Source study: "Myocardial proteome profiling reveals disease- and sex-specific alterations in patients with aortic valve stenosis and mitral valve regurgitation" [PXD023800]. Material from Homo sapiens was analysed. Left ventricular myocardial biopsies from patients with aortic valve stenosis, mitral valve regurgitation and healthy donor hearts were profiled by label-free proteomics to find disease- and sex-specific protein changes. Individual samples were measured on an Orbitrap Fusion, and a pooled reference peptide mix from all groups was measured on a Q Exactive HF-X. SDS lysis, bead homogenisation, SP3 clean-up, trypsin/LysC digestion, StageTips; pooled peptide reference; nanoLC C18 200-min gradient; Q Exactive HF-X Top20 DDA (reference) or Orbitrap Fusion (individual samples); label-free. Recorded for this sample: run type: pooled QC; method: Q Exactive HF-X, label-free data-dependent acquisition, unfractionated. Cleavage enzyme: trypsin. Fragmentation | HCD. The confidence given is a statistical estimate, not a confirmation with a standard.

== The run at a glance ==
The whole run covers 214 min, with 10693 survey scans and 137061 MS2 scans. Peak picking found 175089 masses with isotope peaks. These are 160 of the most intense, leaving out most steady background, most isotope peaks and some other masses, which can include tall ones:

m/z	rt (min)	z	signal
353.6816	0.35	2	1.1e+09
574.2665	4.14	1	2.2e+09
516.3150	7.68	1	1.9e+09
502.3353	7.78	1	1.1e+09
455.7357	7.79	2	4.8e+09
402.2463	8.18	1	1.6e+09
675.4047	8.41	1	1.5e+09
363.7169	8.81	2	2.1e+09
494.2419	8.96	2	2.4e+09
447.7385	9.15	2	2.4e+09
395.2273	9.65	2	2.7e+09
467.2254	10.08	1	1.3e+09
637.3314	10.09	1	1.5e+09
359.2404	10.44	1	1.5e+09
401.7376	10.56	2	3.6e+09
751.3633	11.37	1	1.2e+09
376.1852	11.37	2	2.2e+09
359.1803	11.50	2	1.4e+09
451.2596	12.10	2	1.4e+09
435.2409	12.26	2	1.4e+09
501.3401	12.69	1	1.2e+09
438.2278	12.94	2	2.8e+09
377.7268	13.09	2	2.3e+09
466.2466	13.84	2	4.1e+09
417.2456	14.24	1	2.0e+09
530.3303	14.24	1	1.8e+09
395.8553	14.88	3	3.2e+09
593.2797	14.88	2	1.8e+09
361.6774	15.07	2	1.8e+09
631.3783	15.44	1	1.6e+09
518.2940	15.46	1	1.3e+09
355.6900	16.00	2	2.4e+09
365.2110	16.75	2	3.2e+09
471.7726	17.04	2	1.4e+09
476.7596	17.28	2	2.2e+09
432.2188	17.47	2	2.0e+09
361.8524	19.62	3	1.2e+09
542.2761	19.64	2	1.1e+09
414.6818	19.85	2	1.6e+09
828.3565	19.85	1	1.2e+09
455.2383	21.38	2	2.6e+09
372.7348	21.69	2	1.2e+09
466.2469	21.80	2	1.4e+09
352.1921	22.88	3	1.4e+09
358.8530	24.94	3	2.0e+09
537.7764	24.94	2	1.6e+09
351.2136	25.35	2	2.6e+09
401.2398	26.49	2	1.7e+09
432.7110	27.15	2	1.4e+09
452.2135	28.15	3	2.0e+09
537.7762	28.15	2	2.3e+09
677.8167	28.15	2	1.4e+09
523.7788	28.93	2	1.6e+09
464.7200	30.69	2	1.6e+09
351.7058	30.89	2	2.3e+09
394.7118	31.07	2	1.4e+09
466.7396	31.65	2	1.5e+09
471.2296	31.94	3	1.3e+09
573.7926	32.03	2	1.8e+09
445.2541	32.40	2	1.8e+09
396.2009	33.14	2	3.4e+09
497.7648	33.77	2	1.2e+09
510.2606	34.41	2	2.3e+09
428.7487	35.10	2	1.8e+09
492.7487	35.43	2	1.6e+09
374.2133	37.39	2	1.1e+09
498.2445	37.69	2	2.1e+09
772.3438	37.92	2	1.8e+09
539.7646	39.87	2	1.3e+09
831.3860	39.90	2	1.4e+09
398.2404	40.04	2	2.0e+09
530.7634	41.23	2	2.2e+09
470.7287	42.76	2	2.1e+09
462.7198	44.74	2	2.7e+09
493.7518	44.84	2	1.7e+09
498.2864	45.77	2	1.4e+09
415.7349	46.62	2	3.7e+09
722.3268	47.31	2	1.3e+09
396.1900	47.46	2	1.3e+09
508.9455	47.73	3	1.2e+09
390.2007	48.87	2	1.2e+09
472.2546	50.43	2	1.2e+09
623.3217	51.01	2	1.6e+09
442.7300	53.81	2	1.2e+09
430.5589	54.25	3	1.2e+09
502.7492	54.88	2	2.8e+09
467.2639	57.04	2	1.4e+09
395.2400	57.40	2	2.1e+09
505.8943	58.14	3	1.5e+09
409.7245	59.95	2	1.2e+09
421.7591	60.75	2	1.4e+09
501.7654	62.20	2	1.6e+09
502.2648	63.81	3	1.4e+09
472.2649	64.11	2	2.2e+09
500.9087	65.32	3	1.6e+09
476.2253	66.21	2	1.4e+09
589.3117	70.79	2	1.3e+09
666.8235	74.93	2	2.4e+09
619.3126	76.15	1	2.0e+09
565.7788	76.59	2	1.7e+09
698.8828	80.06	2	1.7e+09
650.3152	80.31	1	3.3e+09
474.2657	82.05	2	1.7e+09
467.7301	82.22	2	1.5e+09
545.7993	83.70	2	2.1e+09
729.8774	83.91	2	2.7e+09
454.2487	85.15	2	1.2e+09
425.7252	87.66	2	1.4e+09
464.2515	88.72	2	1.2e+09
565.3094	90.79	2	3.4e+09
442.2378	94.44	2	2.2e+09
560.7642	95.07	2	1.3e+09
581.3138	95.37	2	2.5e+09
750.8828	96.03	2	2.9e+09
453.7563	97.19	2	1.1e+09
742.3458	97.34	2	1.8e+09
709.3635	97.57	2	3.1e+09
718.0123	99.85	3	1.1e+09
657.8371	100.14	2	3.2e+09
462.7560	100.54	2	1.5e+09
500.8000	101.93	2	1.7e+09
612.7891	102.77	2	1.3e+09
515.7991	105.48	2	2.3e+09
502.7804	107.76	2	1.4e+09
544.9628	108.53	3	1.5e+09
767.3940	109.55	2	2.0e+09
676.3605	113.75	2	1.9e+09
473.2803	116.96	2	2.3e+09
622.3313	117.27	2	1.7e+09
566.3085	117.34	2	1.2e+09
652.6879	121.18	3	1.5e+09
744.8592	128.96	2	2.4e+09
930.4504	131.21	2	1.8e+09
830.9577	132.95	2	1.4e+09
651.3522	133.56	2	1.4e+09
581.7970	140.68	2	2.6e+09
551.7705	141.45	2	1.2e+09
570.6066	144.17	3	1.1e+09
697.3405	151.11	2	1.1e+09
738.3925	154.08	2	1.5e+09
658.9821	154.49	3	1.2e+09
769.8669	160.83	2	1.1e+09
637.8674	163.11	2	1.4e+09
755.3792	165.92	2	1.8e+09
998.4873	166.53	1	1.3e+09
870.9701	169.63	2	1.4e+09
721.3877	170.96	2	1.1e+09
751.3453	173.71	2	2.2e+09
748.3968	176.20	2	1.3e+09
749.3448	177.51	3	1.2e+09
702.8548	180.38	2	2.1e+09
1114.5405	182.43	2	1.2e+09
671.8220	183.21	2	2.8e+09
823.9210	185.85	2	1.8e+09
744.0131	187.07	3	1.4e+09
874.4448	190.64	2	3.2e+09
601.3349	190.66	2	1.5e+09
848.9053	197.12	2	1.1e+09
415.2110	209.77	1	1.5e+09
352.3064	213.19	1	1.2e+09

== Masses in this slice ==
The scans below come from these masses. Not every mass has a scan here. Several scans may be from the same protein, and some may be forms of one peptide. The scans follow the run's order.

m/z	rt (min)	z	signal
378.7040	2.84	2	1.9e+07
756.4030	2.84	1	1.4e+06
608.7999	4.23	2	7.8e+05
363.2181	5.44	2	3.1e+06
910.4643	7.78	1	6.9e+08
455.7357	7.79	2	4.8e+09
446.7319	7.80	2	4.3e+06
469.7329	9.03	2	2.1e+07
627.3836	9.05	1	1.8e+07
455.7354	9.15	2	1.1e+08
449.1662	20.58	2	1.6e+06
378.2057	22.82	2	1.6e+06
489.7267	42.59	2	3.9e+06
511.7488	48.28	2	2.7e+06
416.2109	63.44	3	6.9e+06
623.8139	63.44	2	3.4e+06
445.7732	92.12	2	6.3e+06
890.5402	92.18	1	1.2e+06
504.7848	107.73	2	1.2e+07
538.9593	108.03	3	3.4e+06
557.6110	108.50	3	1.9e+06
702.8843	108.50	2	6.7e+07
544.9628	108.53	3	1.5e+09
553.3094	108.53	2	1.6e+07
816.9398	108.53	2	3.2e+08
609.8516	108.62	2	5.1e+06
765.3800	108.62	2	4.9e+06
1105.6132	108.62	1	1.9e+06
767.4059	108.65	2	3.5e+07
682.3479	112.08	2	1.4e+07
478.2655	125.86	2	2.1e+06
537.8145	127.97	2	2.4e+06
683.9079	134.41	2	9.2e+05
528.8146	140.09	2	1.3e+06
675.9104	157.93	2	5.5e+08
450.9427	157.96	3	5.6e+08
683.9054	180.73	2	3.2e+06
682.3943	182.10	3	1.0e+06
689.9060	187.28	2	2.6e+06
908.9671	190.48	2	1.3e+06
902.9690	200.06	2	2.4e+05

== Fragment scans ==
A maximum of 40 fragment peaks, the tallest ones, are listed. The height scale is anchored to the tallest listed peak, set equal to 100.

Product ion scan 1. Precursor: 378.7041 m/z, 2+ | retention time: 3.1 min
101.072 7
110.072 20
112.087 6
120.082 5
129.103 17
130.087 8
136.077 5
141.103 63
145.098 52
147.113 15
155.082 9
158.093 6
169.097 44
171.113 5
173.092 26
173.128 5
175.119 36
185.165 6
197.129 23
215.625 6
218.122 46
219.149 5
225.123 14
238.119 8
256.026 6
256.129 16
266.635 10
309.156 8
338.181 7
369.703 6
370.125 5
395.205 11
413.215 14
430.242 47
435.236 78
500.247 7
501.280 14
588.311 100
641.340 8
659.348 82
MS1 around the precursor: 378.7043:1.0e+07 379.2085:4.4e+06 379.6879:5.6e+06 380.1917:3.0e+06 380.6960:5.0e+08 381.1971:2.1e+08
Fragment ions: 112.087 R-NH3 immonium, 141.103 a2, 158.093 y1-NH3, 169.097 b2, 175.119 y1, 215.625 y4(2+), 238.119 b3-H2O, 256.129 b3, 309.156 b4-H2O, 369.703 precursor-H2O(2+), 413.215 y4-NH3, 430.242 y4, 501.280 y5, 588.311 y6, 641.340 y7-H2O, 659.348 y7
Candidate: PASAPASR
How sure: secure, 99%
Source protein: Microtubule-associated protein 4 (MAP4, P27816) (or a close relative)

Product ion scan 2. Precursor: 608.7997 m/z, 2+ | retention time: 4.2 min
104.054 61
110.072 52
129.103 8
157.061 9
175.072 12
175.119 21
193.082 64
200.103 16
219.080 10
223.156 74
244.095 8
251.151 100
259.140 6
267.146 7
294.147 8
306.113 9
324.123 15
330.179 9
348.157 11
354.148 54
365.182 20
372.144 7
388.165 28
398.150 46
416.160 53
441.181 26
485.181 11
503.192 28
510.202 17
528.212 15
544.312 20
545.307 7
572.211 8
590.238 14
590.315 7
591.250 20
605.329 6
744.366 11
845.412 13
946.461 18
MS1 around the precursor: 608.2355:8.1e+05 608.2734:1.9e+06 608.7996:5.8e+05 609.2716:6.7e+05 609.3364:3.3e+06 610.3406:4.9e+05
Fragment ions: 110.072 H immonium, 175.119 y1, 200.103 b3, 744.366 y6, 845.412 y7, 946.461 y8
Candidate: GAAATTTTTEHR
How sure: probable, 90%
Source protein: Serine/threonine-protein kinase WNK1 (WNK1, Q9H4A3)

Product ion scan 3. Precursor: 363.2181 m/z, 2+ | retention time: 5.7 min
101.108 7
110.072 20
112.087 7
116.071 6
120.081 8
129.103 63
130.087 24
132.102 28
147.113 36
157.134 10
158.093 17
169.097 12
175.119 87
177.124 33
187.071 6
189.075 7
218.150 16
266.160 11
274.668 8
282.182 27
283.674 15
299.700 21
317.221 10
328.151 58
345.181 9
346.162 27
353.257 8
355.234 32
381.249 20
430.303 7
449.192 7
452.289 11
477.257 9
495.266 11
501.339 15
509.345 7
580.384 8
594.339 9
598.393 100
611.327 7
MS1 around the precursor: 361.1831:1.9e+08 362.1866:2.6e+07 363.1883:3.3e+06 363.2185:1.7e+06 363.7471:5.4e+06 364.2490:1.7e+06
Fragment ions: 101.108 a1, 110.072 H immonium, 132.102 y1, 266.160 b2, 477.257 b5-H2O, 495.266 b5, 594.339 b6
Candidate: KHGATVL
How sure: uncertain, 55%
Source protein: Myoglobin (MB, P02144), if the peptide is right

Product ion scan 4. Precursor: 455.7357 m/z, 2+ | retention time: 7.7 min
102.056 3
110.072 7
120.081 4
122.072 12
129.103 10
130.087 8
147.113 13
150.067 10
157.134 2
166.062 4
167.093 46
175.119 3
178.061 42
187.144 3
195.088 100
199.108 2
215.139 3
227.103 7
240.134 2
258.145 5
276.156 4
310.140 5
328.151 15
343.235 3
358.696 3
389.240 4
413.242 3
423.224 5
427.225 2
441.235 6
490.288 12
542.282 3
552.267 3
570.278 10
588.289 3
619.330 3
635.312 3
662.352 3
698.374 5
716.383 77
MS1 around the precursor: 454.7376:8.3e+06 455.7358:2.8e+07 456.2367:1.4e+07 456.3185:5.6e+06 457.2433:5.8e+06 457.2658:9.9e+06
Fragment ions: 102.056 E immonium, 110.072 H immonium, 129.103 y1-H2O, 130.087 y1-NH3, 147.113 y1, 167.093 a2, 187.144 TL-CO internal, 195.088 b2, 199.108 PE-CO internal, 215.139 TL internal, 227.103 PE internal, 258.145 y2-H2O, 276.156 y2, 310.140 PET-H2O internal, 328.151 PET internal, 358.696 y6(2+), 389.240 y3, 427.225 y7(2+), 441.235 PETL internal, 490.288 y4, 570.278 PETLE internal, 619.330 y5, 635.312 b6, 698.374 y6-H2O, 716.383 y6
Candidate: GHPETLEK
How sure: secure, 99%
Source protein: Myoglobin (MB, P02144)

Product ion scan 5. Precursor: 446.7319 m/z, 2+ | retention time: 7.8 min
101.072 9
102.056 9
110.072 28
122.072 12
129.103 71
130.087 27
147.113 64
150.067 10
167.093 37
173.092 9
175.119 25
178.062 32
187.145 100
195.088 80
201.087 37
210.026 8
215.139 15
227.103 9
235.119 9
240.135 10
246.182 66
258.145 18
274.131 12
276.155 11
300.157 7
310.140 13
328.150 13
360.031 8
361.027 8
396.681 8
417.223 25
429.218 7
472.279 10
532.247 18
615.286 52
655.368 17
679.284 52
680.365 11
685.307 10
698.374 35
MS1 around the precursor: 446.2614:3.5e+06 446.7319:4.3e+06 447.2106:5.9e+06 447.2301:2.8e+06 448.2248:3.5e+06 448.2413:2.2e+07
Against scan 4, this peptide measures about 18.01 Da lighter. The peaks in common include scan 4's b2, y1 and y2. Moved by the same mass: that scan's y4 to 472.279, y6 to 698.374.
Fragment ions: 102.056 E immonium, 110.072 H immonium, 129.103 y1-H2O, 130.087 y1-NH3, 147.113 y1, 167.093 a2, 195.088 b2, 258.145 y2-H2O, 274.131 b3-H2O, 276.155 y2, 310.140 PET(-18.01) internal, 472.279 y4, 680.365 y6-H2O, 698.374 y6
Candidate: GHPET(-18.01)LEK
How sure: uncertain, 50%
Competing matches: GHPETLE(-18.01)K (outside chance, 35%)
The peaks do not settle the modification site.
Source protein: Myoglobin (MB, P02144)

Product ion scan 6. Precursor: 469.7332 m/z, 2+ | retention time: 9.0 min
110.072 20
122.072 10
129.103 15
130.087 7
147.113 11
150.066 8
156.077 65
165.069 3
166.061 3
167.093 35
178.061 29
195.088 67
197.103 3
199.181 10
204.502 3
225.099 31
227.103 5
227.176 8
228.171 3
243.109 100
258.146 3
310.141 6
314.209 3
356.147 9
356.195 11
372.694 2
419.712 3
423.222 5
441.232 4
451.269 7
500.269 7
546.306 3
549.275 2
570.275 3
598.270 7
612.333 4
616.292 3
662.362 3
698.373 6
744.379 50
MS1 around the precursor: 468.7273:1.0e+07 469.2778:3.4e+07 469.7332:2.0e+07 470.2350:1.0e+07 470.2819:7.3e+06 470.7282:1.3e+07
Fragment ions: no ion series assigned
Candidate: not identified

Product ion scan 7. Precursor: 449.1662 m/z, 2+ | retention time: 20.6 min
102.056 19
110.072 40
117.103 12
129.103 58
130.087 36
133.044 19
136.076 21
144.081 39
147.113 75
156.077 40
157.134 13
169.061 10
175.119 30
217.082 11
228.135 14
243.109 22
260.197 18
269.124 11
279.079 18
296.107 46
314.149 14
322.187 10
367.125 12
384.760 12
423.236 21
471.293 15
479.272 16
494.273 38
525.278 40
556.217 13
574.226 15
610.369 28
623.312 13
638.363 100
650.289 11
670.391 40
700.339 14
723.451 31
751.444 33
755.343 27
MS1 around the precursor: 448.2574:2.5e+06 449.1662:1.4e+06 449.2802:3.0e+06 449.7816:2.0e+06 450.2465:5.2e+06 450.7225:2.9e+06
Fragment ions: 102.056 E immonium, 110.072 H immonium, 133.044 a1, 136.076 Y immonium, 156.077 y1, 243.109 y2, 296.107 a2, 314.149 y3, 556.217 y5-H2O, 574.226 y5
Candidate: C(+57.02)YEMASH
How sure: favoured, 65%
Source protein: Profilin-1 (PFN1, P07737), if the peptide is right

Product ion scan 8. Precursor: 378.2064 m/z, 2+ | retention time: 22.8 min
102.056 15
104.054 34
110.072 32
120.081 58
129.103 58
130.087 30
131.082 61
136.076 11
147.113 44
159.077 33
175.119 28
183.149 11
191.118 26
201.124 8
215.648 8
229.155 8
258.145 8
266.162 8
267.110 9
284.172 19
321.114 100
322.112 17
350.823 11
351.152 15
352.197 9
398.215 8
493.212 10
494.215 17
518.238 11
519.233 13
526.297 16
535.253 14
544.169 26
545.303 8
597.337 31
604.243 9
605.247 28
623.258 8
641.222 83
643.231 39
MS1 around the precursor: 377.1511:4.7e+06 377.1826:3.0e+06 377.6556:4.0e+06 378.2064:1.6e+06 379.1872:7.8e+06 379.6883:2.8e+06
Fragment ions: 102.056 E immonium, 110.072 H immonium, 129.103 y1-H2O, 130.087 y1-NH3, 131.082 a2, 147.113 y1, 159.077 b2, 266.162 y2-H2O, 284.172 y2, 526.297 y4, 597.337 y5
Candidate: SAALEHK
How sure: probable, 95%
Source protein: Apolipoprotein B-100 (APOB, P04114)

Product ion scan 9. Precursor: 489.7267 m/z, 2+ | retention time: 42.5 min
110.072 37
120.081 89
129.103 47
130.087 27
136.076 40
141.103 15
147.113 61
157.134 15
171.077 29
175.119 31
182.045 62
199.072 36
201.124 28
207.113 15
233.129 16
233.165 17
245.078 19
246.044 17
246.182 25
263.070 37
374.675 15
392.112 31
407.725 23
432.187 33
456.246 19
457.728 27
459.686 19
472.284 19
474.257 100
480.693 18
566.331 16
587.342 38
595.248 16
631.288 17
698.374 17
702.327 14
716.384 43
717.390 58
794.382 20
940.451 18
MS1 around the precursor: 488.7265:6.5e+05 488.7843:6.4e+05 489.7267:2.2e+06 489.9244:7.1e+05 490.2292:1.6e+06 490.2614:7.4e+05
Fragment ions: 129.103 y1-H2O, 130.087 y1-NH3, 147.113 y1, 199.072 b2-CH4SO, 263.070 b2, 392.112 b3, 456.246 y4-H2O, 457.728 precursor-CH4SO(2+), 474.257 y4, 587.342 y5, 698.374 y6-H2O, 716.384 y6
Candidate: DM(+15.99)ELPTEK
How sure: secure, 99%
Source protein: Microtubule-associated protein 4 (MAP4, P27816)

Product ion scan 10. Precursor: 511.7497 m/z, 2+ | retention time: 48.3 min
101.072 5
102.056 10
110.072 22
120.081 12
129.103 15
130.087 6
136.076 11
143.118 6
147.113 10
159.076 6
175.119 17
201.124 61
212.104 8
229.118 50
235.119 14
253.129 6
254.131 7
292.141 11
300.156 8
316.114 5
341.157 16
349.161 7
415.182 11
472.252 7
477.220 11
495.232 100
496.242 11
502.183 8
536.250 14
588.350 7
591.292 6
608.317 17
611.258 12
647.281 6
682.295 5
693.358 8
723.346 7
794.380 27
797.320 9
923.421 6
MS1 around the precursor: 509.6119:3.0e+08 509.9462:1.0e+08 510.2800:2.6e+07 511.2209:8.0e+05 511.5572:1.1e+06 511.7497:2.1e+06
Fragment ions: 101.072 Q immonium, 102.056 E immonium, 110.072 H immonium, 201.124 a2, 229.118 b2, 292.141 PGH internal, 300.156 b3, 316.114 EAD internal, 341.157 y3, 349.161 PGHG internal, 415.182 b4, 495.232 y5, 591.292 y6-NH3, 608.317 y6, 723.346 y7, 794.380 y8, 923.421 y9
Candidate: VEADIPGHGQ
How sure: secure, 99%
Source protein: Myoglobin (MB, P02144)

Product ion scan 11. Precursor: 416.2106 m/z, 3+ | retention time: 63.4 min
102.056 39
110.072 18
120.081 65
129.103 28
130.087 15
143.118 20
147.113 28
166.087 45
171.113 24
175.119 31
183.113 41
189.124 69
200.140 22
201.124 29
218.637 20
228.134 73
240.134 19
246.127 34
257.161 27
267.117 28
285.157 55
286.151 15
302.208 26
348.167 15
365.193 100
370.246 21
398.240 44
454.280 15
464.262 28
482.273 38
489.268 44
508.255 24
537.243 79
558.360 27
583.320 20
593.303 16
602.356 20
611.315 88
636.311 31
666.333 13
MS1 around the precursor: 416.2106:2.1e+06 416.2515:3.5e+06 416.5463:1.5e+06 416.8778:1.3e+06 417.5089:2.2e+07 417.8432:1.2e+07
Fragment ions: 102.056 a1, 175.119 y1, 286.151 b2, 348.167 y2-NH3, 365.193 y2, 454.280 a4, 464.262 b4-H2O, 482.273 b4, 537.243 y4, 583.320 a5, 593.303 b5-H2O, 611.315 b5, 636.311 y5
Candidate: ERPVEVGDW(+3.99)R
How sure: probable, 90%
Source protein: Troponin I, slow skeletal muscle (TNNI1, P19237)

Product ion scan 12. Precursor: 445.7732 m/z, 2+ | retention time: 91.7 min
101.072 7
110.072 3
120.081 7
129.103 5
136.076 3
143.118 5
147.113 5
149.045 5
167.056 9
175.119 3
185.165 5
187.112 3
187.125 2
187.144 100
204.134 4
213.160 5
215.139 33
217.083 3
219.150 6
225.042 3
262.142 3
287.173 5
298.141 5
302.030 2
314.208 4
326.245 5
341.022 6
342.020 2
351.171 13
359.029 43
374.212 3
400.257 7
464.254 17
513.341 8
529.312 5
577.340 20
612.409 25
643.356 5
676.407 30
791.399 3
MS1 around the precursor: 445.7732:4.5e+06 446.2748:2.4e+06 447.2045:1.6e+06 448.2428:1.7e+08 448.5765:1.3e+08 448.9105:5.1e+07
Fragment ions: 129.103 y1-H2O, 147.113 y1, 185.165 LV-CO internal, 187.144 a2, 204.134 y2, 213.160 LV internal, 215.139 b2, 287.173 y3-CH4SO, 314.208 b3, 326.245 LVL internal, 351.171 y3, 374.212 LLM(+15.99) internal, 400.257 y4-CH4SO, 464.254 y4, 513.341 y5-CH4SO, 577.340 y5, 612.409 y6-CH4SO, 676.407 y6
Candidate: TLVLLM(+15.99)GK
How sure: secure, 99%
Source protein: Profilin-1 (PFN1, P07737)

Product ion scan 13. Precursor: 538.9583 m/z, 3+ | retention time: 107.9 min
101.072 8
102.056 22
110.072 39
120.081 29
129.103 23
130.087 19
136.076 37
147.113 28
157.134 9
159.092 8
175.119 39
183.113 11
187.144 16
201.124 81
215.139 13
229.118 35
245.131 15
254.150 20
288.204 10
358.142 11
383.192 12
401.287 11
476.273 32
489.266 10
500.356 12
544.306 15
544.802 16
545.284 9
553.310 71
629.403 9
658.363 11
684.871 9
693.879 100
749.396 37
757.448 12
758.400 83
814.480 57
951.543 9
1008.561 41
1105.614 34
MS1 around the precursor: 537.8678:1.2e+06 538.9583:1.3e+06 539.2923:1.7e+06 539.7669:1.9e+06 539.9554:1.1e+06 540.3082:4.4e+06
Fragment ions: 101.072 Q immonium, 102.056 E immonium, 110.072 H immonium, 175.119 y1, 201.124 a2, 229.118 b2, 288.204 y2, 401.287 y3, 476.273 y8(2+), 500.356 y4, 544.306 y10-H2O(2+), 544.802 y10-NH3(2+), 553.310 y10(2+), 629.403 y5, 658.363 y12(2+), 684.871 y13-H2O(2+), 693.879 y13(2+), 749.396 y14-H2O(2+), 758.400 y14(2+), 814.480 y7, 951.543 y8, 1008.561 y9, 1105.614 y10
Candidate: VEAD(-18.01)IPGHGQEVLIR
How sure: probable, 85%
Source protein: Myoglobin (MB, P02144)

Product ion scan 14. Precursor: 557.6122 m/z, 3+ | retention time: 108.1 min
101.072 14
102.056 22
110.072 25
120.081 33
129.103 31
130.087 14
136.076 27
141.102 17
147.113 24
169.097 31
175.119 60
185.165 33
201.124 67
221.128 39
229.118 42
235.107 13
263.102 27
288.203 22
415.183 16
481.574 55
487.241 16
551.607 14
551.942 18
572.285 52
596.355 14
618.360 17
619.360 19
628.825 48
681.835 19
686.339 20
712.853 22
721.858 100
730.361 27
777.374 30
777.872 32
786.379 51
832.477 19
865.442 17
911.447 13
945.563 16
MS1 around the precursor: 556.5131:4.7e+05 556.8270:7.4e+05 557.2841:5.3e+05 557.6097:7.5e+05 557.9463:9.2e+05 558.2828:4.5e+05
Relative to scan 13, this peptide measures about 55.96 Da heavier. The peaks in common include scan 13's b2, y1 and y2. Moved by the same mass, divided by the ion's charge: that scan's y12(2+) to 686.339, y13(2+) to 721.858, y14(2+) to 786.379.
Fragment ions: 101.072 Q immonium, 102.056 E immonium, 110.072 H immonium, 175.119 y1, 201.124 a2, 229.118 b2, 288.203 y2, 415.183 b4, 481.574 y13(3+), 551.607 precursor-H2O(3+), 551.942 precursor-H2O(3+) 13C, 572.285 y10(2+), 628.825 y11(2+), 686.339 y12(2+), 712.853 y13-H2O(2+), 721.858 y13(2+), 777.374 y14-H2O(2+), 777.872 y14-NH3(2+), 786.379 y14(2+)
Candidate: VEADIPGHGQEVLIR and a calcium ion in place of two protons (+37.947 Da), position not fixed by the fragments
How sure: probable, 90%
Source protein: Myoglobin (MB, P02144)

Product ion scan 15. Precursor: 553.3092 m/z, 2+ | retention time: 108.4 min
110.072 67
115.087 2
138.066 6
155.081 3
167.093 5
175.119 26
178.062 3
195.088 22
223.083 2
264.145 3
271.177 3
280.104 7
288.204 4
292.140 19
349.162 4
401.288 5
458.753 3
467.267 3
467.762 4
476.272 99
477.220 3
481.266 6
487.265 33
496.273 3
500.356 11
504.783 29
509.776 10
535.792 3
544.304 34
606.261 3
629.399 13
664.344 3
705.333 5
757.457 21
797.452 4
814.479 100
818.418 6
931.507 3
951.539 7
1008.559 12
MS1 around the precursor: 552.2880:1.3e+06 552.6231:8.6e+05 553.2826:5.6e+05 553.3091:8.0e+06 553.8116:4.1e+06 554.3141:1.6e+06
Relative to scan 13, this peptide measures about 509.25 Da lighter. Recurring here: that scan's y2, y3, y4, y5, y7, y8, y8(2+) and y9.
Fragment ions: 110.072 H immonium, 155.081 b2, 167.093 GH-CO internal, 175.119 y1, 195.088 GH internal, 264.145 a3, 271.177 y2-NH3, 288.204 y2, 292.140 b3, 349.162 b4, 401.288 y3, 467.267 y8-H2O(2+), 467.762 y8-NH3(2+), 476.272 y8(2+), 477.220 b5, 496.273 y9-NH3(2+), 500.356 y4, 504.783 y9(2+), 544.304 precursor-H2O(2+), 606.261 b6, 629.399 y5, 705.333 b7, 757.457 y6, 797.452 y7-NH3, 814.479 y7, 818.418 b8, 931.507 b9, 951.539 y8, 1008.559 y9
Candidate: PGHGQEVLIR
How sure: secure, 99%
Source protein: Myoglobin (MB, P02144)

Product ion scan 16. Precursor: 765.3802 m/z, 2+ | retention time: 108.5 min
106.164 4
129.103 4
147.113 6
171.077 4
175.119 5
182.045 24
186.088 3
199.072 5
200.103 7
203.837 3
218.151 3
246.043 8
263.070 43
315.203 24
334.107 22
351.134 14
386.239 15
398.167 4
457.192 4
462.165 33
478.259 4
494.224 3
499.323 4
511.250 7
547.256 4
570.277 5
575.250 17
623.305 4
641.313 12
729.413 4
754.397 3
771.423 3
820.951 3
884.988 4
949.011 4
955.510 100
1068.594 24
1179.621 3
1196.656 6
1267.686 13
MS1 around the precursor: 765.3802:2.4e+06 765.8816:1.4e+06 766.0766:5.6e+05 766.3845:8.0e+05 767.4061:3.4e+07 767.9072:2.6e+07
Fragment ions: 129.103 y1-H2O, 147.113 y1, 199.072 b2-CH4SO, 200.103 AQ internal, 218.151 y2, 263.070 b2, 315.203 y3, 334.107 b3, 386.239 y4, 398.167 b4-CH4SO, 457.192 PETE internal, 462.165 b4, 478.259 y9(2+), 499.323 y5, 511.250 b5-CH4SO, 547.256 a5, 570.277 PETEI internal, 575.250 b5, 641.313 PETEIA internal, 729.413 y7, 955.510 y9, 1068.594 y10, 1179.621 y11-NH3, 1196.656 y11, 1267.686 y12
Candidate: DM(+15.99)AQLPETEIAPAK
How sure: secure, 99%
Source protein: Microtubule-associated protein 4 (MAP4, P27816)

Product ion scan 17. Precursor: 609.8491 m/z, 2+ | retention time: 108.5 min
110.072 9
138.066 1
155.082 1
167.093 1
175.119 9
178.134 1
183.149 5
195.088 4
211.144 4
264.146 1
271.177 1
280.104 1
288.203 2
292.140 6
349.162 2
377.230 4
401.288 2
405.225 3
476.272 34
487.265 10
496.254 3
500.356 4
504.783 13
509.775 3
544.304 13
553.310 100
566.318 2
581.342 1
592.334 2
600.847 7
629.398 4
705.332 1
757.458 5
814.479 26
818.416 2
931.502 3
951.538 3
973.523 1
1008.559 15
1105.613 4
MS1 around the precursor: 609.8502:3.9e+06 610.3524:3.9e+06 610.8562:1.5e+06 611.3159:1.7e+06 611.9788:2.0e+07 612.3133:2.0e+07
Relative to scan 15, this peptide measures about 113.08 Da heavier. The peaks in common include that scan's y4, y5, y6, y7, y8, y8(2+), y9 and y9(2+). Moved by the same mass: scan 15's b3 to 405.225 (b4 here), b7 to 818.416 (b8 here), b8 to 931.502 (b9 here).
Fragment ions: 110.072 H immonium, 155.082 PG internal, 167.093 GH-CO internal, 175.119 y1, 183.149 a2, 195.088 GH internal, 211.144 b2, 271.177 y2-NH3, 288.203 y2, 292.140 PGH internal, 349.162 PGHG internal, 377.230 a4, 401.288 y3, 405.225 b4, 476.272 y8(2+), 500.356 y4, 504.783 y9(2+), 544.304 y10-H2O(2+), 553.310 y10(2+), 600.847 precursor-H2O(2+), 629.398 y5, 757.458 y6, 814.479 y7, 818.416 b8, 931.502 b9, 951.538 y8, 1008.559 y9, 1105.613 y10
Candidate: IPGHGQEVLIR
How sure: secure, 99%
Source protein: Myoglobin (MB, P02144)

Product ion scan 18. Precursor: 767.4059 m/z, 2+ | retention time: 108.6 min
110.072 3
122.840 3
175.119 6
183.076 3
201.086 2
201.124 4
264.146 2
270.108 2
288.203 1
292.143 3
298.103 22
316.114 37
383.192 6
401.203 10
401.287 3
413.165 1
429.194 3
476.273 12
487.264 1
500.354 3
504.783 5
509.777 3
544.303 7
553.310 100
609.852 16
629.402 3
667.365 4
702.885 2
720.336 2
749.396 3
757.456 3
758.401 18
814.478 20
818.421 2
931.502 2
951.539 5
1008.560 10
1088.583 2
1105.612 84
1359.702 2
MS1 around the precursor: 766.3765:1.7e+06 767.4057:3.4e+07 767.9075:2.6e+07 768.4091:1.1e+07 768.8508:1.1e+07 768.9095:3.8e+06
Relative to scan 17, this peptide measures about 315.11 Da heavier. The two peak together, so the shorter may have broken off the longer in the ion source. The peaks in common include scan 17's y6, y7, y8, y8(2+), y9, y9(2+), y10 and y10(2+). Moved by the same mass: scan 17's b4 to 720.336 (b7 here).
Fragment ions: 110.072 H immonium, 175.119 y1, 183.076 b2-H2O, 201.086 b2, 288.203 y2, 292.143 PGH internal, 298.103 b3-H2O, 316.114 b3, 383.192 DIPG internal, 401.203 a4, 401.287 y3, 429.194 b4, 476.273 y8(2+), 500.354 y4, 504.783 y9(2+), 544.303 y10-H2O(2+), 553.310 y10(2+), 609.852 y11(2+), 629.402 y5, 667.365 y12(2+), 702.885 y13(2+), 720.336 b7, 757.456 y6, 758.401 precursor-H2O(2+), 814.478 y7, 951.539 y8, 1008.560 y9, 1088.583 y10-NH3, 1105.612 y10, 1359.702 b13
Candidate: EADIPGHGQEVLIR
How sure: secure, 99%
Source protein: Myoglobin (MB, P02144)

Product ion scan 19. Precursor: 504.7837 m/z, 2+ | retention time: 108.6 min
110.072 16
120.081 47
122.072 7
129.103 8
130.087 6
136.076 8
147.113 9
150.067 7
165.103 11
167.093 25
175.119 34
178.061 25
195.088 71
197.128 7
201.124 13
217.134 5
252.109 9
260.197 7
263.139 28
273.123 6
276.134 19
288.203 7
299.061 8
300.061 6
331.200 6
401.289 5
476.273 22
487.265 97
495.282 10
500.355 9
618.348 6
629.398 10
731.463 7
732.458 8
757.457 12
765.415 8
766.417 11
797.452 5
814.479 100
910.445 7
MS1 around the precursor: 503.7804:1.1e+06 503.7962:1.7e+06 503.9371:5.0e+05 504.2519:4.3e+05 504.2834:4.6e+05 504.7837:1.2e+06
Against scan 15, this peptide measures about 97.05 Da lighter. Recurring here: that scan's y1, y2, y3, y4, y5, y6, y7 and y8(2+). Moved by the same mass: scan 15's b3 to 195.088 (b2 here), b4 to 252.109 (b3 here).
Fragment ions: 110.072 H immonium, 167.093 a2, 175.119 y1, 195.088 b2, 252.109 b3, 288.203 y2, 401.289 y3, 476.273 y8(2+), 500.355 y4, 629.398 y5, 757.457 y6, 797.452 y7-NH3, 814.479 y7
Candidate: GHGQEVLIR
How sure: secure, 99%
Source protein: Myoglobin (MB, P02144)

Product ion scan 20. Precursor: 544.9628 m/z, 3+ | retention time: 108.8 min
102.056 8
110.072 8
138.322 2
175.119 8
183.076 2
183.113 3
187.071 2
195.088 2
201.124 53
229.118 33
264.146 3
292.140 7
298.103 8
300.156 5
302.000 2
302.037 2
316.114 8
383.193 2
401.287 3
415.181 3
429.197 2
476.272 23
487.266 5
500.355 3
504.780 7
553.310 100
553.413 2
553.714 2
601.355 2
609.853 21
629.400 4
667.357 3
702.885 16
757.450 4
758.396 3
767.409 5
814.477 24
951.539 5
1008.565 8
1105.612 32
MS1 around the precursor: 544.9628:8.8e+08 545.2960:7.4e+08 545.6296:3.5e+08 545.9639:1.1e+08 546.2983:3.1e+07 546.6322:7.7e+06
Relative to scan 13, this peptide measures about 18.01 Da heavier. Shared peaks include that scan's y4, y5, y7, y8, y8(2+), y9, y10 and y10(2+). Moved by the same mass, divided by the ion's charge: scan 13's y13(2+) to 702.885, y14(2+) to 767.409.
Fragment ions: 102.056 E immonium, 110.072 H immonium, 175.119 y1, 187.071 AD internal, 195.088 GH internal, 201.124 a2, 229.118 b2, 292.140 PGH internal, 298.103 EAD-H2O internal, 300.156 b3, 316.114 EAD internal, 383.193 DIPG internal, 401.287 y3, 415.181 b4, 429.197 EADI internal, 476.272 y8(2+), 500.355 y4, 504.780 y9(2+), 553.310 y10(2+), 609.853 y11(2+), 629.400 y5, 702.885 y13(2+), 757.450 y6, 758.396 y14-H2O(2+), 767.409 y14(2+), 814.477 y7, 951.539 y8, 1008.565 y9, 1105.612 y10
Candidate: VEADIPGHGQEVLIR
How sure: secure, 99%
Source protein: Myoglobin (MB, P02144)

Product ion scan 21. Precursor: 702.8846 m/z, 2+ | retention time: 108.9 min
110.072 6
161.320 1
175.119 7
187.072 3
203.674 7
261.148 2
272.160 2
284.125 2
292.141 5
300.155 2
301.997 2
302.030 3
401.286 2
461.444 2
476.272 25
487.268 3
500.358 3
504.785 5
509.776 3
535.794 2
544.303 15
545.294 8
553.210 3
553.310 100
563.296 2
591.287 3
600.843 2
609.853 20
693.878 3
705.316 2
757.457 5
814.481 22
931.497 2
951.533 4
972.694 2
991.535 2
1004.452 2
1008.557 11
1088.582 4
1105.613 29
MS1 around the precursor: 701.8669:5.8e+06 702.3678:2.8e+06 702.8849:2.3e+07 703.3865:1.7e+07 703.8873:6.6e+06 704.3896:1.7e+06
Against scan 18, this peptide measures about 129.04 Da lighter. Recurring here: that scan's y7, y8, y8(2+), y9, y9(2+), y10, y10(2+) and y11(2+). Shifted by that mass: scan 18's b3 to 187.072 (b2 here), b4 to 300.155 (b3 here), b7 to 591.287 (b6 here).
Fragment ions: 110.072 H immonium, 175.119 y1, 187.072 b2, 272.160 a3, 292.141 PGH internal, 300.155 b3, 401.286 y3, 476.272 y8(2+), 500.358 y4, 504.785 y9(2+), 544.303 y10-H2O(2+), 553.310 y10(2+), 563.296 a6, 591.287 b6, 600.843 y11-H2O(2+), 609.853 y11(2+), 693.878 precursor-H2O(2+), 757.457 y6, 814.481 y7, 951.533 y8, 991.535 y9-NH3, 1008.557 y9, 1088.582 y10-NH3, 1105.613 y10
Candidate: ADIPGHGQEVLIR
How sure: secure, 99%
Source protein: Myoglobin (MB, P02144)

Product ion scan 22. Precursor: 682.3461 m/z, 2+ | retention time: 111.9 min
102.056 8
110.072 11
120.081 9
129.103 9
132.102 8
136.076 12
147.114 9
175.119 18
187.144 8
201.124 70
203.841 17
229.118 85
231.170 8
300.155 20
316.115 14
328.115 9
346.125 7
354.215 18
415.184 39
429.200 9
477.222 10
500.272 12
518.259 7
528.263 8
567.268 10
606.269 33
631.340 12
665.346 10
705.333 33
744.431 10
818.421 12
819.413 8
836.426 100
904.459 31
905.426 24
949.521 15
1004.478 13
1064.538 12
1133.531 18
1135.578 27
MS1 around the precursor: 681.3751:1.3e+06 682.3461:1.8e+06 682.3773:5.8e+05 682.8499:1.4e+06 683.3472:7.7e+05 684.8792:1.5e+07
Relative to scan 20, this peptide measures about 269.19 Da lighter. Shared peaks include scan 20's b2, b3 and b4. Shifted by that mass: scan 20's y3 to 132.102 (y1 here), y4 to 231.170 (y2 here), y10 to 836.426 (y8 here).
Fragment ions: 102.056 E immonium, 110.072 H immonium, 132.102 y1, 201.124 a2, 229.118 b2, 231.170 y2, 300.155 b3, 316.115 EAD internal, 415.184 b4, 429.200 EADI internal, 477.222 PGHGQ internal, 500.272 a5, 528.263 b5, 567.268 b11(2+), 606.269 PGHGQE internal, 818.421 y8-H2O, 819.413 b8, 836.426 y8, 949.521 y9, 1004.478 b10, 1064.538 y10, 1133.531 b11, 1135.578 y11
Candidate: VEADIPGHGQEVL
How sure: secure, 99%
Source protein: Myoglobin (MB, P02144)

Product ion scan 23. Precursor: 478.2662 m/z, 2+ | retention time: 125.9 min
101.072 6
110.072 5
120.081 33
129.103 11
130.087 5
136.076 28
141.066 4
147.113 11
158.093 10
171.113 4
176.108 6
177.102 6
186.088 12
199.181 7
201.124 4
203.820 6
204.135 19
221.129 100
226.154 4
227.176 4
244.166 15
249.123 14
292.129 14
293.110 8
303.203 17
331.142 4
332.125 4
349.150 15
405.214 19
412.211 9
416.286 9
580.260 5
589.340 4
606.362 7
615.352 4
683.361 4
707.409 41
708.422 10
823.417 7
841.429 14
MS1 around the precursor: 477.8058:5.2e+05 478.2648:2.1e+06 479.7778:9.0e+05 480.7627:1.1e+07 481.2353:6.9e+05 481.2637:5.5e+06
Fragment ions: 120.081 F immonium, 129.103 y1-H2O, 130.087 y1-NH3, 147.113 y1, 204.135 y2, 221.129 a2, 249.123 b2, 292.129 TW(+3.99) internal, 303.203 y3, 405.214 TW(+3.99)L internal, 416.286 y4, 589.340 y5-NH3, 606.362 y5, 707.409 y6
Candidate: TFTW(+3.99)LVGK
How sure: probable, 90%
Source protein: Unconventional myosin-Ic (MYO1C, O00159)

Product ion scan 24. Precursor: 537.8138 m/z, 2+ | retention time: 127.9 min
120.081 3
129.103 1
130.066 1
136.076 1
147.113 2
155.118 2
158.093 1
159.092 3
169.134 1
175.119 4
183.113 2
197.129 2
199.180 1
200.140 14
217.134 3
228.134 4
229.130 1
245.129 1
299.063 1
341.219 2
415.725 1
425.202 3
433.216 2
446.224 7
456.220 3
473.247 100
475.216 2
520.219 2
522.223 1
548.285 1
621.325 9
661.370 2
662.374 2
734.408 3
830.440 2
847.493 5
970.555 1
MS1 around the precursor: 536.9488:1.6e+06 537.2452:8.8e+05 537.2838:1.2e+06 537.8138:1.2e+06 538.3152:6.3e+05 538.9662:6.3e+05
Fragment ions: 129.103 y1-H2O, 136.076 Y immonium, 147.113 y1, 200.140 a2, 228.134 b2, 341.219 b3, 425.202 y3, 475.216 PVYD internal, 621.325 y5, 734.408 y6, 847.493 y7
Candidate: NIILPVYDK
How sure: secure, 99%
Source protein: Apolipoprotein B-100 (APOB, P04114)

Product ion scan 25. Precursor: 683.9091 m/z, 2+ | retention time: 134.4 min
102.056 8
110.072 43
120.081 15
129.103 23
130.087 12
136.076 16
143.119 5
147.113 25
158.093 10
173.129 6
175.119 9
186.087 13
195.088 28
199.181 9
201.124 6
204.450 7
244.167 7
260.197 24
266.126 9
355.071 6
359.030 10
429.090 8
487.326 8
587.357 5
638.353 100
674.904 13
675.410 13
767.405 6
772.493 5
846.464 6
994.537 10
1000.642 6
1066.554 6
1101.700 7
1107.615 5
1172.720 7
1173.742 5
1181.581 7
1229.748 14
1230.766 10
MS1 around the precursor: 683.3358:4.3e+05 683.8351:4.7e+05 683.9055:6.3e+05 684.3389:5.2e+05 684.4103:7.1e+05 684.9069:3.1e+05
Fragment ions: no ion series assigned
Candidate: not identified

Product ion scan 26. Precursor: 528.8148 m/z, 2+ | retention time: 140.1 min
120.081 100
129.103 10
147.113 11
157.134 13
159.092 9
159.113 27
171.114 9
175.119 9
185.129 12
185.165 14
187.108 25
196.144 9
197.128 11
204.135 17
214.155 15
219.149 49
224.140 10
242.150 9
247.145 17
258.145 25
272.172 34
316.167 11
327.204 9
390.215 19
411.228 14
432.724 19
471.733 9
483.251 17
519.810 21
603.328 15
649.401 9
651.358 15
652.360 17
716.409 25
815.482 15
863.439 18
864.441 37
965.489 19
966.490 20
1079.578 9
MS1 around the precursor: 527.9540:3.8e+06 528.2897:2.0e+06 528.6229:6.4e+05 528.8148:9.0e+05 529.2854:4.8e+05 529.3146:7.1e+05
Fragment ions: 129.103 y1-H2O, 147.113 y1, 159.092 W immonium, 187.108 y2-NH3, 204.135 y2, 214.155 a2, 224.140 b2-H2O, 242.150 b2, 327.204 VLN internal, 390.215 y3, 519.810 precursor-H2O(2+), 603.328 y5, 649.401 b6-H2O, 716.409 y6, 815.482 y7
Candidate: QLVLNVWGK
How sure: secure, 99%
Source protein: Myoglobin (MB, P02144)

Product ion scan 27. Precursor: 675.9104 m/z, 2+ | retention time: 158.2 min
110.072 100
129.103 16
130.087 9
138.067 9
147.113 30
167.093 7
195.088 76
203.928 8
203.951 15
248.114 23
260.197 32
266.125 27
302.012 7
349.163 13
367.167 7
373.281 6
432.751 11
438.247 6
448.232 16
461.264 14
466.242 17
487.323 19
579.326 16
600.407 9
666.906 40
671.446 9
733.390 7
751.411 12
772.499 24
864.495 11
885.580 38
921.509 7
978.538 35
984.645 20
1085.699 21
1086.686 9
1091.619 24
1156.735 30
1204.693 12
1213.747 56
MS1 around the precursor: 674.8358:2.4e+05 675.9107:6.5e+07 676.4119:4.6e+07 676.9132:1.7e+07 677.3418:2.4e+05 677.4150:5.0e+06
Fragment ions: 110.072 H immonium, 129.103 y1-H2O, 130.087 y1-NH3, 147.113 y1, 167.093 a2, 195.088 b2, 248.114 b3-H2O, 260.197 y2, 266.125 b3, 349.163 b4-H2O, 373.281 y3, 432.751 b9(2+), 438.247 a5, 448.232 b5-H2O, 461.264 b10(2+), 466.242 b5, 487.323 y5, 579.326 b6, 600.407 y6, 666.906 precursor-H2O(2+), 671.446 y7, 751.411 b8, 772.499 y8, 864.495 b9, 885.580 y9, 921.509 b10, 978.538 b11, 984.645 y10, 1085.699 y11, 1091.619 b12, 1156.735 y12, 1213.747 y13
Candidate: HGATVLTALGGILK
How sure: secure, 99%
Source protein: Myoglobin (MB, P02144)

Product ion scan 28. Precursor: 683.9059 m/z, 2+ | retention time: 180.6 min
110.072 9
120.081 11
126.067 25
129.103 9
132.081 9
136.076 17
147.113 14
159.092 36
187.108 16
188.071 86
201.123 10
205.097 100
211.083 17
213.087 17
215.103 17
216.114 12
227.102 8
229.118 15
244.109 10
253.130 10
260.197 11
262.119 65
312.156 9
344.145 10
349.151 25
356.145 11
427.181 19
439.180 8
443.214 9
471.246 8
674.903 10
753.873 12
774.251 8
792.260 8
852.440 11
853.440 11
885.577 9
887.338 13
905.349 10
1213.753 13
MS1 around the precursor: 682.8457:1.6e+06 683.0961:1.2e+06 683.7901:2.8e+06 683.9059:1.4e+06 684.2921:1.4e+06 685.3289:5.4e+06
Fragment ions: 110.072 H immonium, 126.067 a1, 129.103 y1-H2O, 147.113 y1, 211.083 b2, 260.197 y2, 674.903 precursor-H2O(2+), 885.577 y9, 1213.753 y13
Candidate: H(+15.99)GATVLTALGGILK
How sure: uncertain, 40%
Source protein: Myoglobin (MB, P02144), if the peptide is right

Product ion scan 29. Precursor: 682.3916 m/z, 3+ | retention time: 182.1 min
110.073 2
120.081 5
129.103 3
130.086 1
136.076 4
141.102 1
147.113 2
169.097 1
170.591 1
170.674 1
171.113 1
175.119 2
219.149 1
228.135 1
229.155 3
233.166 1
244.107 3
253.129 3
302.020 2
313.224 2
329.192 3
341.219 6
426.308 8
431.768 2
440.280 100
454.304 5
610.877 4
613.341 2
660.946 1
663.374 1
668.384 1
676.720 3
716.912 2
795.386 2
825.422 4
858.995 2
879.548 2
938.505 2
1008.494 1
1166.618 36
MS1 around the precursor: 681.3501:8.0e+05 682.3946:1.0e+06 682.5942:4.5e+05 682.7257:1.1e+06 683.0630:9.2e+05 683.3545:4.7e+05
Fragment ions: 141.102 PA-CO internal, 169.097 PA internal, 171.113 b2, 175.119 y1, 329.192 y3, 431.768 y8-NH3(2+), 440.280 y8(2+), 610.877 y11(2+), 613.341 b6, 668.384 y12(2+), 676.720 precursor-NH3(3+), 716.912 y13(2+), 825.422 b8, 858.995 b16(2+), 879.548 y8, 938.505 b9, 1166.618 b11
Candidate: IGATNRPDIIDPAILRPGR
How sure: favoured, 80%
Competing matches: IGATNRPDLLDPALLRPGR (outside chance, 10%)
Leucine and isoleucine cannot be told apart here.
Source protein: Transitional endoplasmic reticulum ATPase (VCP, P55072) (or a close relative)

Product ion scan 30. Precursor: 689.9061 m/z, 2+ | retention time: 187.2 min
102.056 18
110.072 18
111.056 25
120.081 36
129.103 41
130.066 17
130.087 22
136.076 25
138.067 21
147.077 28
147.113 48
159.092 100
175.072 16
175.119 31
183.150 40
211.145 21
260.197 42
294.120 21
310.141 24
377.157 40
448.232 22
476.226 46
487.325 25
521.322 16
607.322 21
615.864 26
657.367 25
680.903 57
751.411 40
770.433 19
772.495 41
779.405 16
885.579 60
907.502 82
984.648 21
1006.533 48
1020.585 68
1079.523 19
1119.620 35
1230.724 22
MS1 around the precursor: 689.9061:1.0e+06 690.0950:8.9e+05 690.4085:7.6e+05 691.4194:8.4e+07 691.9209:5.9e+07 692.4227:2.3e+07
Against scan 27, this peptide measures about 27.99 Da heavier. The peaks in common include that scan's y1, y2, y5, y8, y9 and y10. Shifted by that mass: that scan's b3 to 294.120, b6 to 607.322, b8 to 779.405, b11 to 1006.533, b12 to 1119.620.
Fragment ions: 110.072 H immonium, 129.103 y1-H2O, 130.087 y1-NH3, 138.067 a1, 147.113 y1, 260.197 y2, 294.120 b3, 377.157 b4-H2O, 476.226 b5-H2O, 487.325 y5, 607.322 b6, 680.903 precursor-H2O(2+), 751.411 a8, 772.495 y8, 779.405 b8, 885.579 y9, 984.648 y10, 1006.533 b11, 1119.620 b12
Candidate: (+27.99)-HGATVLTALGGILK
How sure: uncertain, 60%
Competing matches: HGAT(+27.99)VLTALGGILK (outside chance, 5%)
The peaks do not settle the modification site.
Source protein: Myoglobin (MB, P02144), if the peptide is right

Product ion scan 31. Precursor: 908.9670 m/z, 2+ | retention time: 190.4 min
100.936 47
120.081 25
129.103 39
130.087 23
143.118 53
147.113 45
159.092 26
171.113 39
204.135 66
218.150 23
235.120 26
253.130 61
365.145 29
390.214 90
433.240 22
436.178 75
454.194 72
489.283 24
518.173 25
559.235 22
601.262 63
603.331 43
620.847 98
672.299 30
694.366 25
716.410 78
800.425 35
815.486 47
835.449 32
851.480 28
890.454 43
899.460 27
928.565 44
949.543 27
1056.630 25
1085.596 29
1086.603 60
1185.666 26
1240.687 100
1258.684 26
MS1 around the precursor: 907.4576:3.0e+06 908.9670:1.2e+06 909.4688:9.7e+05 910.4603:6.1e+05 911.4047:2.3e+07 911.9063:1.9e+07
Relative to scan 26, this peptide measures about 760.30 Da heavier. Shared peaks include scan 26's y1, y2, y3, y5, y6 and y7.
Fragment ions: 129.103 y1-H2O, 130.087 y1-NH3, 143.118 a2, 147.113 y1, 159.092 W immonium, 171.113 b2, 204.135 y2, 390.214 y3, 489.283 y4, 559.235 b6, 603.331 y5, 716.410 y6, 815.486 y7, 928.565 y8, 1056.630 y9
Candidate: GLSDGEW(+15.99)QLVLNVWGK
How sure: probable, 90%
Source protein: Myoglobin (MB, P02144)

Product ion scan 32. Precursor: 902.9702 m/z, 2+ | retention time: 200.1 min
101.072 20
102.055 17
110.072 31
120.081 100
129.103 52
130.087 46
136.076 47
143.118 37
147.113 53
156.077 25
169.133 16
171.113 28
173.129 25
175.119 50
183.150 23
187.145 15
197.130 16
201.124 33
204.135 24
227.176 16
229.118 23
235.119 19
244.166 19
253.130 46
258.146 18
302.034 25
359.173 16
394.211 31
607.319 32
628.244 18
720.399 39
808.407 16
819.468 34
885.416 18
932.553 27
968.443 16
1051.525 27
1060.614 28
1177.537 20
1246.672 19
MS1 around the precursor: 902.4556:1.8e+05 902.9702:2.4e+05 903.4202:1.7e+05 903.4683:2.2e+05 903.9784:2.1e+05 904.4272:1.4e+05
Relative to scan 31, the neutral mass is about 11.99 Da lighter. The peaks in common include scan 31's b2, y1 and y2.
Fragment ions: 101.072 Q immonium, 102.055 E immonium, 129.103 y1-H2O, 130.087 y1-NH3, 143.118 a2, 147.113 y1, 171.113 b2, 204.135 y2, 258.146 b3, 394.211 y3, 607.319 y5, 720.399 y6, 819.468 y7, 932.553 y8, 968.443 b9-H2O, 1060.614 y9, 1246.672 y10
Candidate: GLSDGEWQLVLNVW(+3.99)GK
How sure: probable, 90%
Source protein: Myoglobin (MB, P02144)

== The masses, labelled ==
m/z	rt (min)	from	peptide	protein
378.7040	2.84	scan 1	PASAPASR	MAP4 (or a close relative)
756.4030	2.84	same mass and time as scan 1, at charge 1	PASAPASR	MAP4 (or a close relative)
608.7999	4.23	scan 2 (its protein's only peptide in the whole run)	GAAATTTTTEHR	WNK1 (rests on one peptide)
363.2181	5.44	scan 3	KHGATVL (uncertain)	MB, if the peptide is right
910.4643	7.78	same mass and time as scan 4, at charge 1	GHPETLEK	MB
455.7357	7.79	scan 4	GHPETLEK	MB
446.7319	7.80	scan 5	GHPET(-18.01)LEK (site uncertain)	MB
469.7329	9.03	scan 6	not assigned	-
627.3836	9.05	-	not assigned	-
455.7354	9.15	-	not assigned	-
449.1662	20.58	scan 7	C(+57.02)YEMASH (uncertain)	PFN1, if the peptide is right
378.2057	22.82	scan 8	SAALEHK	APOB
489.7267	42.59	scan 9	DM(+15.99)ELPTEK	MAP4
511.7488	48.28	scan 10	VEADIPGHGQ	MB
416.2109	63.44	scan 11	ERPVEVGDW(+3.99)R	TNNI1
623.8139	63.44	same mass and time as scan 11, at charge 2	ERPVEVGDW(+3.99)R	TNNI1
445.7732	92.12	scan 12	TLVLLM(+15.99)GK	PFN1
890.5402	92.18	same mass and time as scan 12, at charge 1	TLVLLM(+15.99)GK	PFN1
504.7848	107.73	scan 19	GHGQEVLIR	MB
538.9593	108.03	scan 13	VEAD(-18.01)IPGHGQEVLIR	MB
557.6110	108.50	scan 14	VEADIPGHGQEVLIR with a calcium ion in place of two protons (+37.947 Da) (unlocalised)	MB
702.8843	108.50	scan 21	ADIPGHGQEVLIR	MB
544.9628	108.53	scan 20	VEADIPGHGQEVLIR	MB
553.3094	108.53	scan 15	PGHGQEVLIR	MB
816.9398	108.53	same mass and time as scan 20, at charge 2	VEADIPGHGQEVLIR	MB
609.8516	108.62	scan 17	IPGHGQEVLIR	MB
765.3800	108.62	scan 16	DM(+15.99)AQLPETEIAPAK	MAP4
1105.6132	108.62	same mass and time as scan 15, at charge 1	PGHGQEVLIR	MB
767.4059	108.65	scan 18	EADIPGHGQEVLIR	MB
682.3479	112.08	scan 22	VEADIPGHGQEVL	MB
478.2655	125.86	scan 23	TFTW(+3.99)LVGK	MYO1C
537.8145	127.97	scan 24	NIILPVYDK	APOB
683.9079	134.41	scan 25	not assigned	-
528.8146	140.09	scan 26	QLVLNVWGK	MB
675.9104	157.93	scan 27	HGATVLTALGGILK	MB
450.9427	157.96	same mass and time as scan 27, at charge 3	HGATVLTALGGILK	MB
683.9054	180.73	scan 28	H(+15.99)GATVLTALGGILK (only a guess)	MB, if the peptide is right
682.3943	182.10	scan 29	IGATNRPDIIDPAILRPGR (I or L uncertain)	VCP (or a close relative)
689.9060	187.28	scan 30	(+27.99)-HGATVLTALGGILK (uncertain)	MB, if the peptide is right
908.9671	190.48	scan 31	GLSDGEW(+15.99)QLVLNVWGK	MB
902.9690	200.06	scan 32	GLSDGEWQLVLNVW(+3.99)GK	MB

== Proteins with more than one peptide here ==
- Scans 1, 9 and 16: 3 peptides of Microtubule-associated protein 4 (MAP4, P27816). These scans cover residues 305-312, 477-490 and 791-798 of its 1152 residues. 1 of the peptides could also come from a close relative.
- Scans 4, 5, 10, 13, 14, 15, 17, 18, 19, 20, 21, 22, 26, 27, 31 and 32: 12 peptides of Myoglobin (MB, P02144). These scans cover residues 2-32, 36-43 and 65-78 of its 154 residues. Scans 3, 28 and 30 may belong here too.
- Scans 8 and 24: 2 peptides of Apolipoprotein B-100 (APOB, P04114). These scans cover residues 1961-1967 and 3674-3682 of its 4563 residues.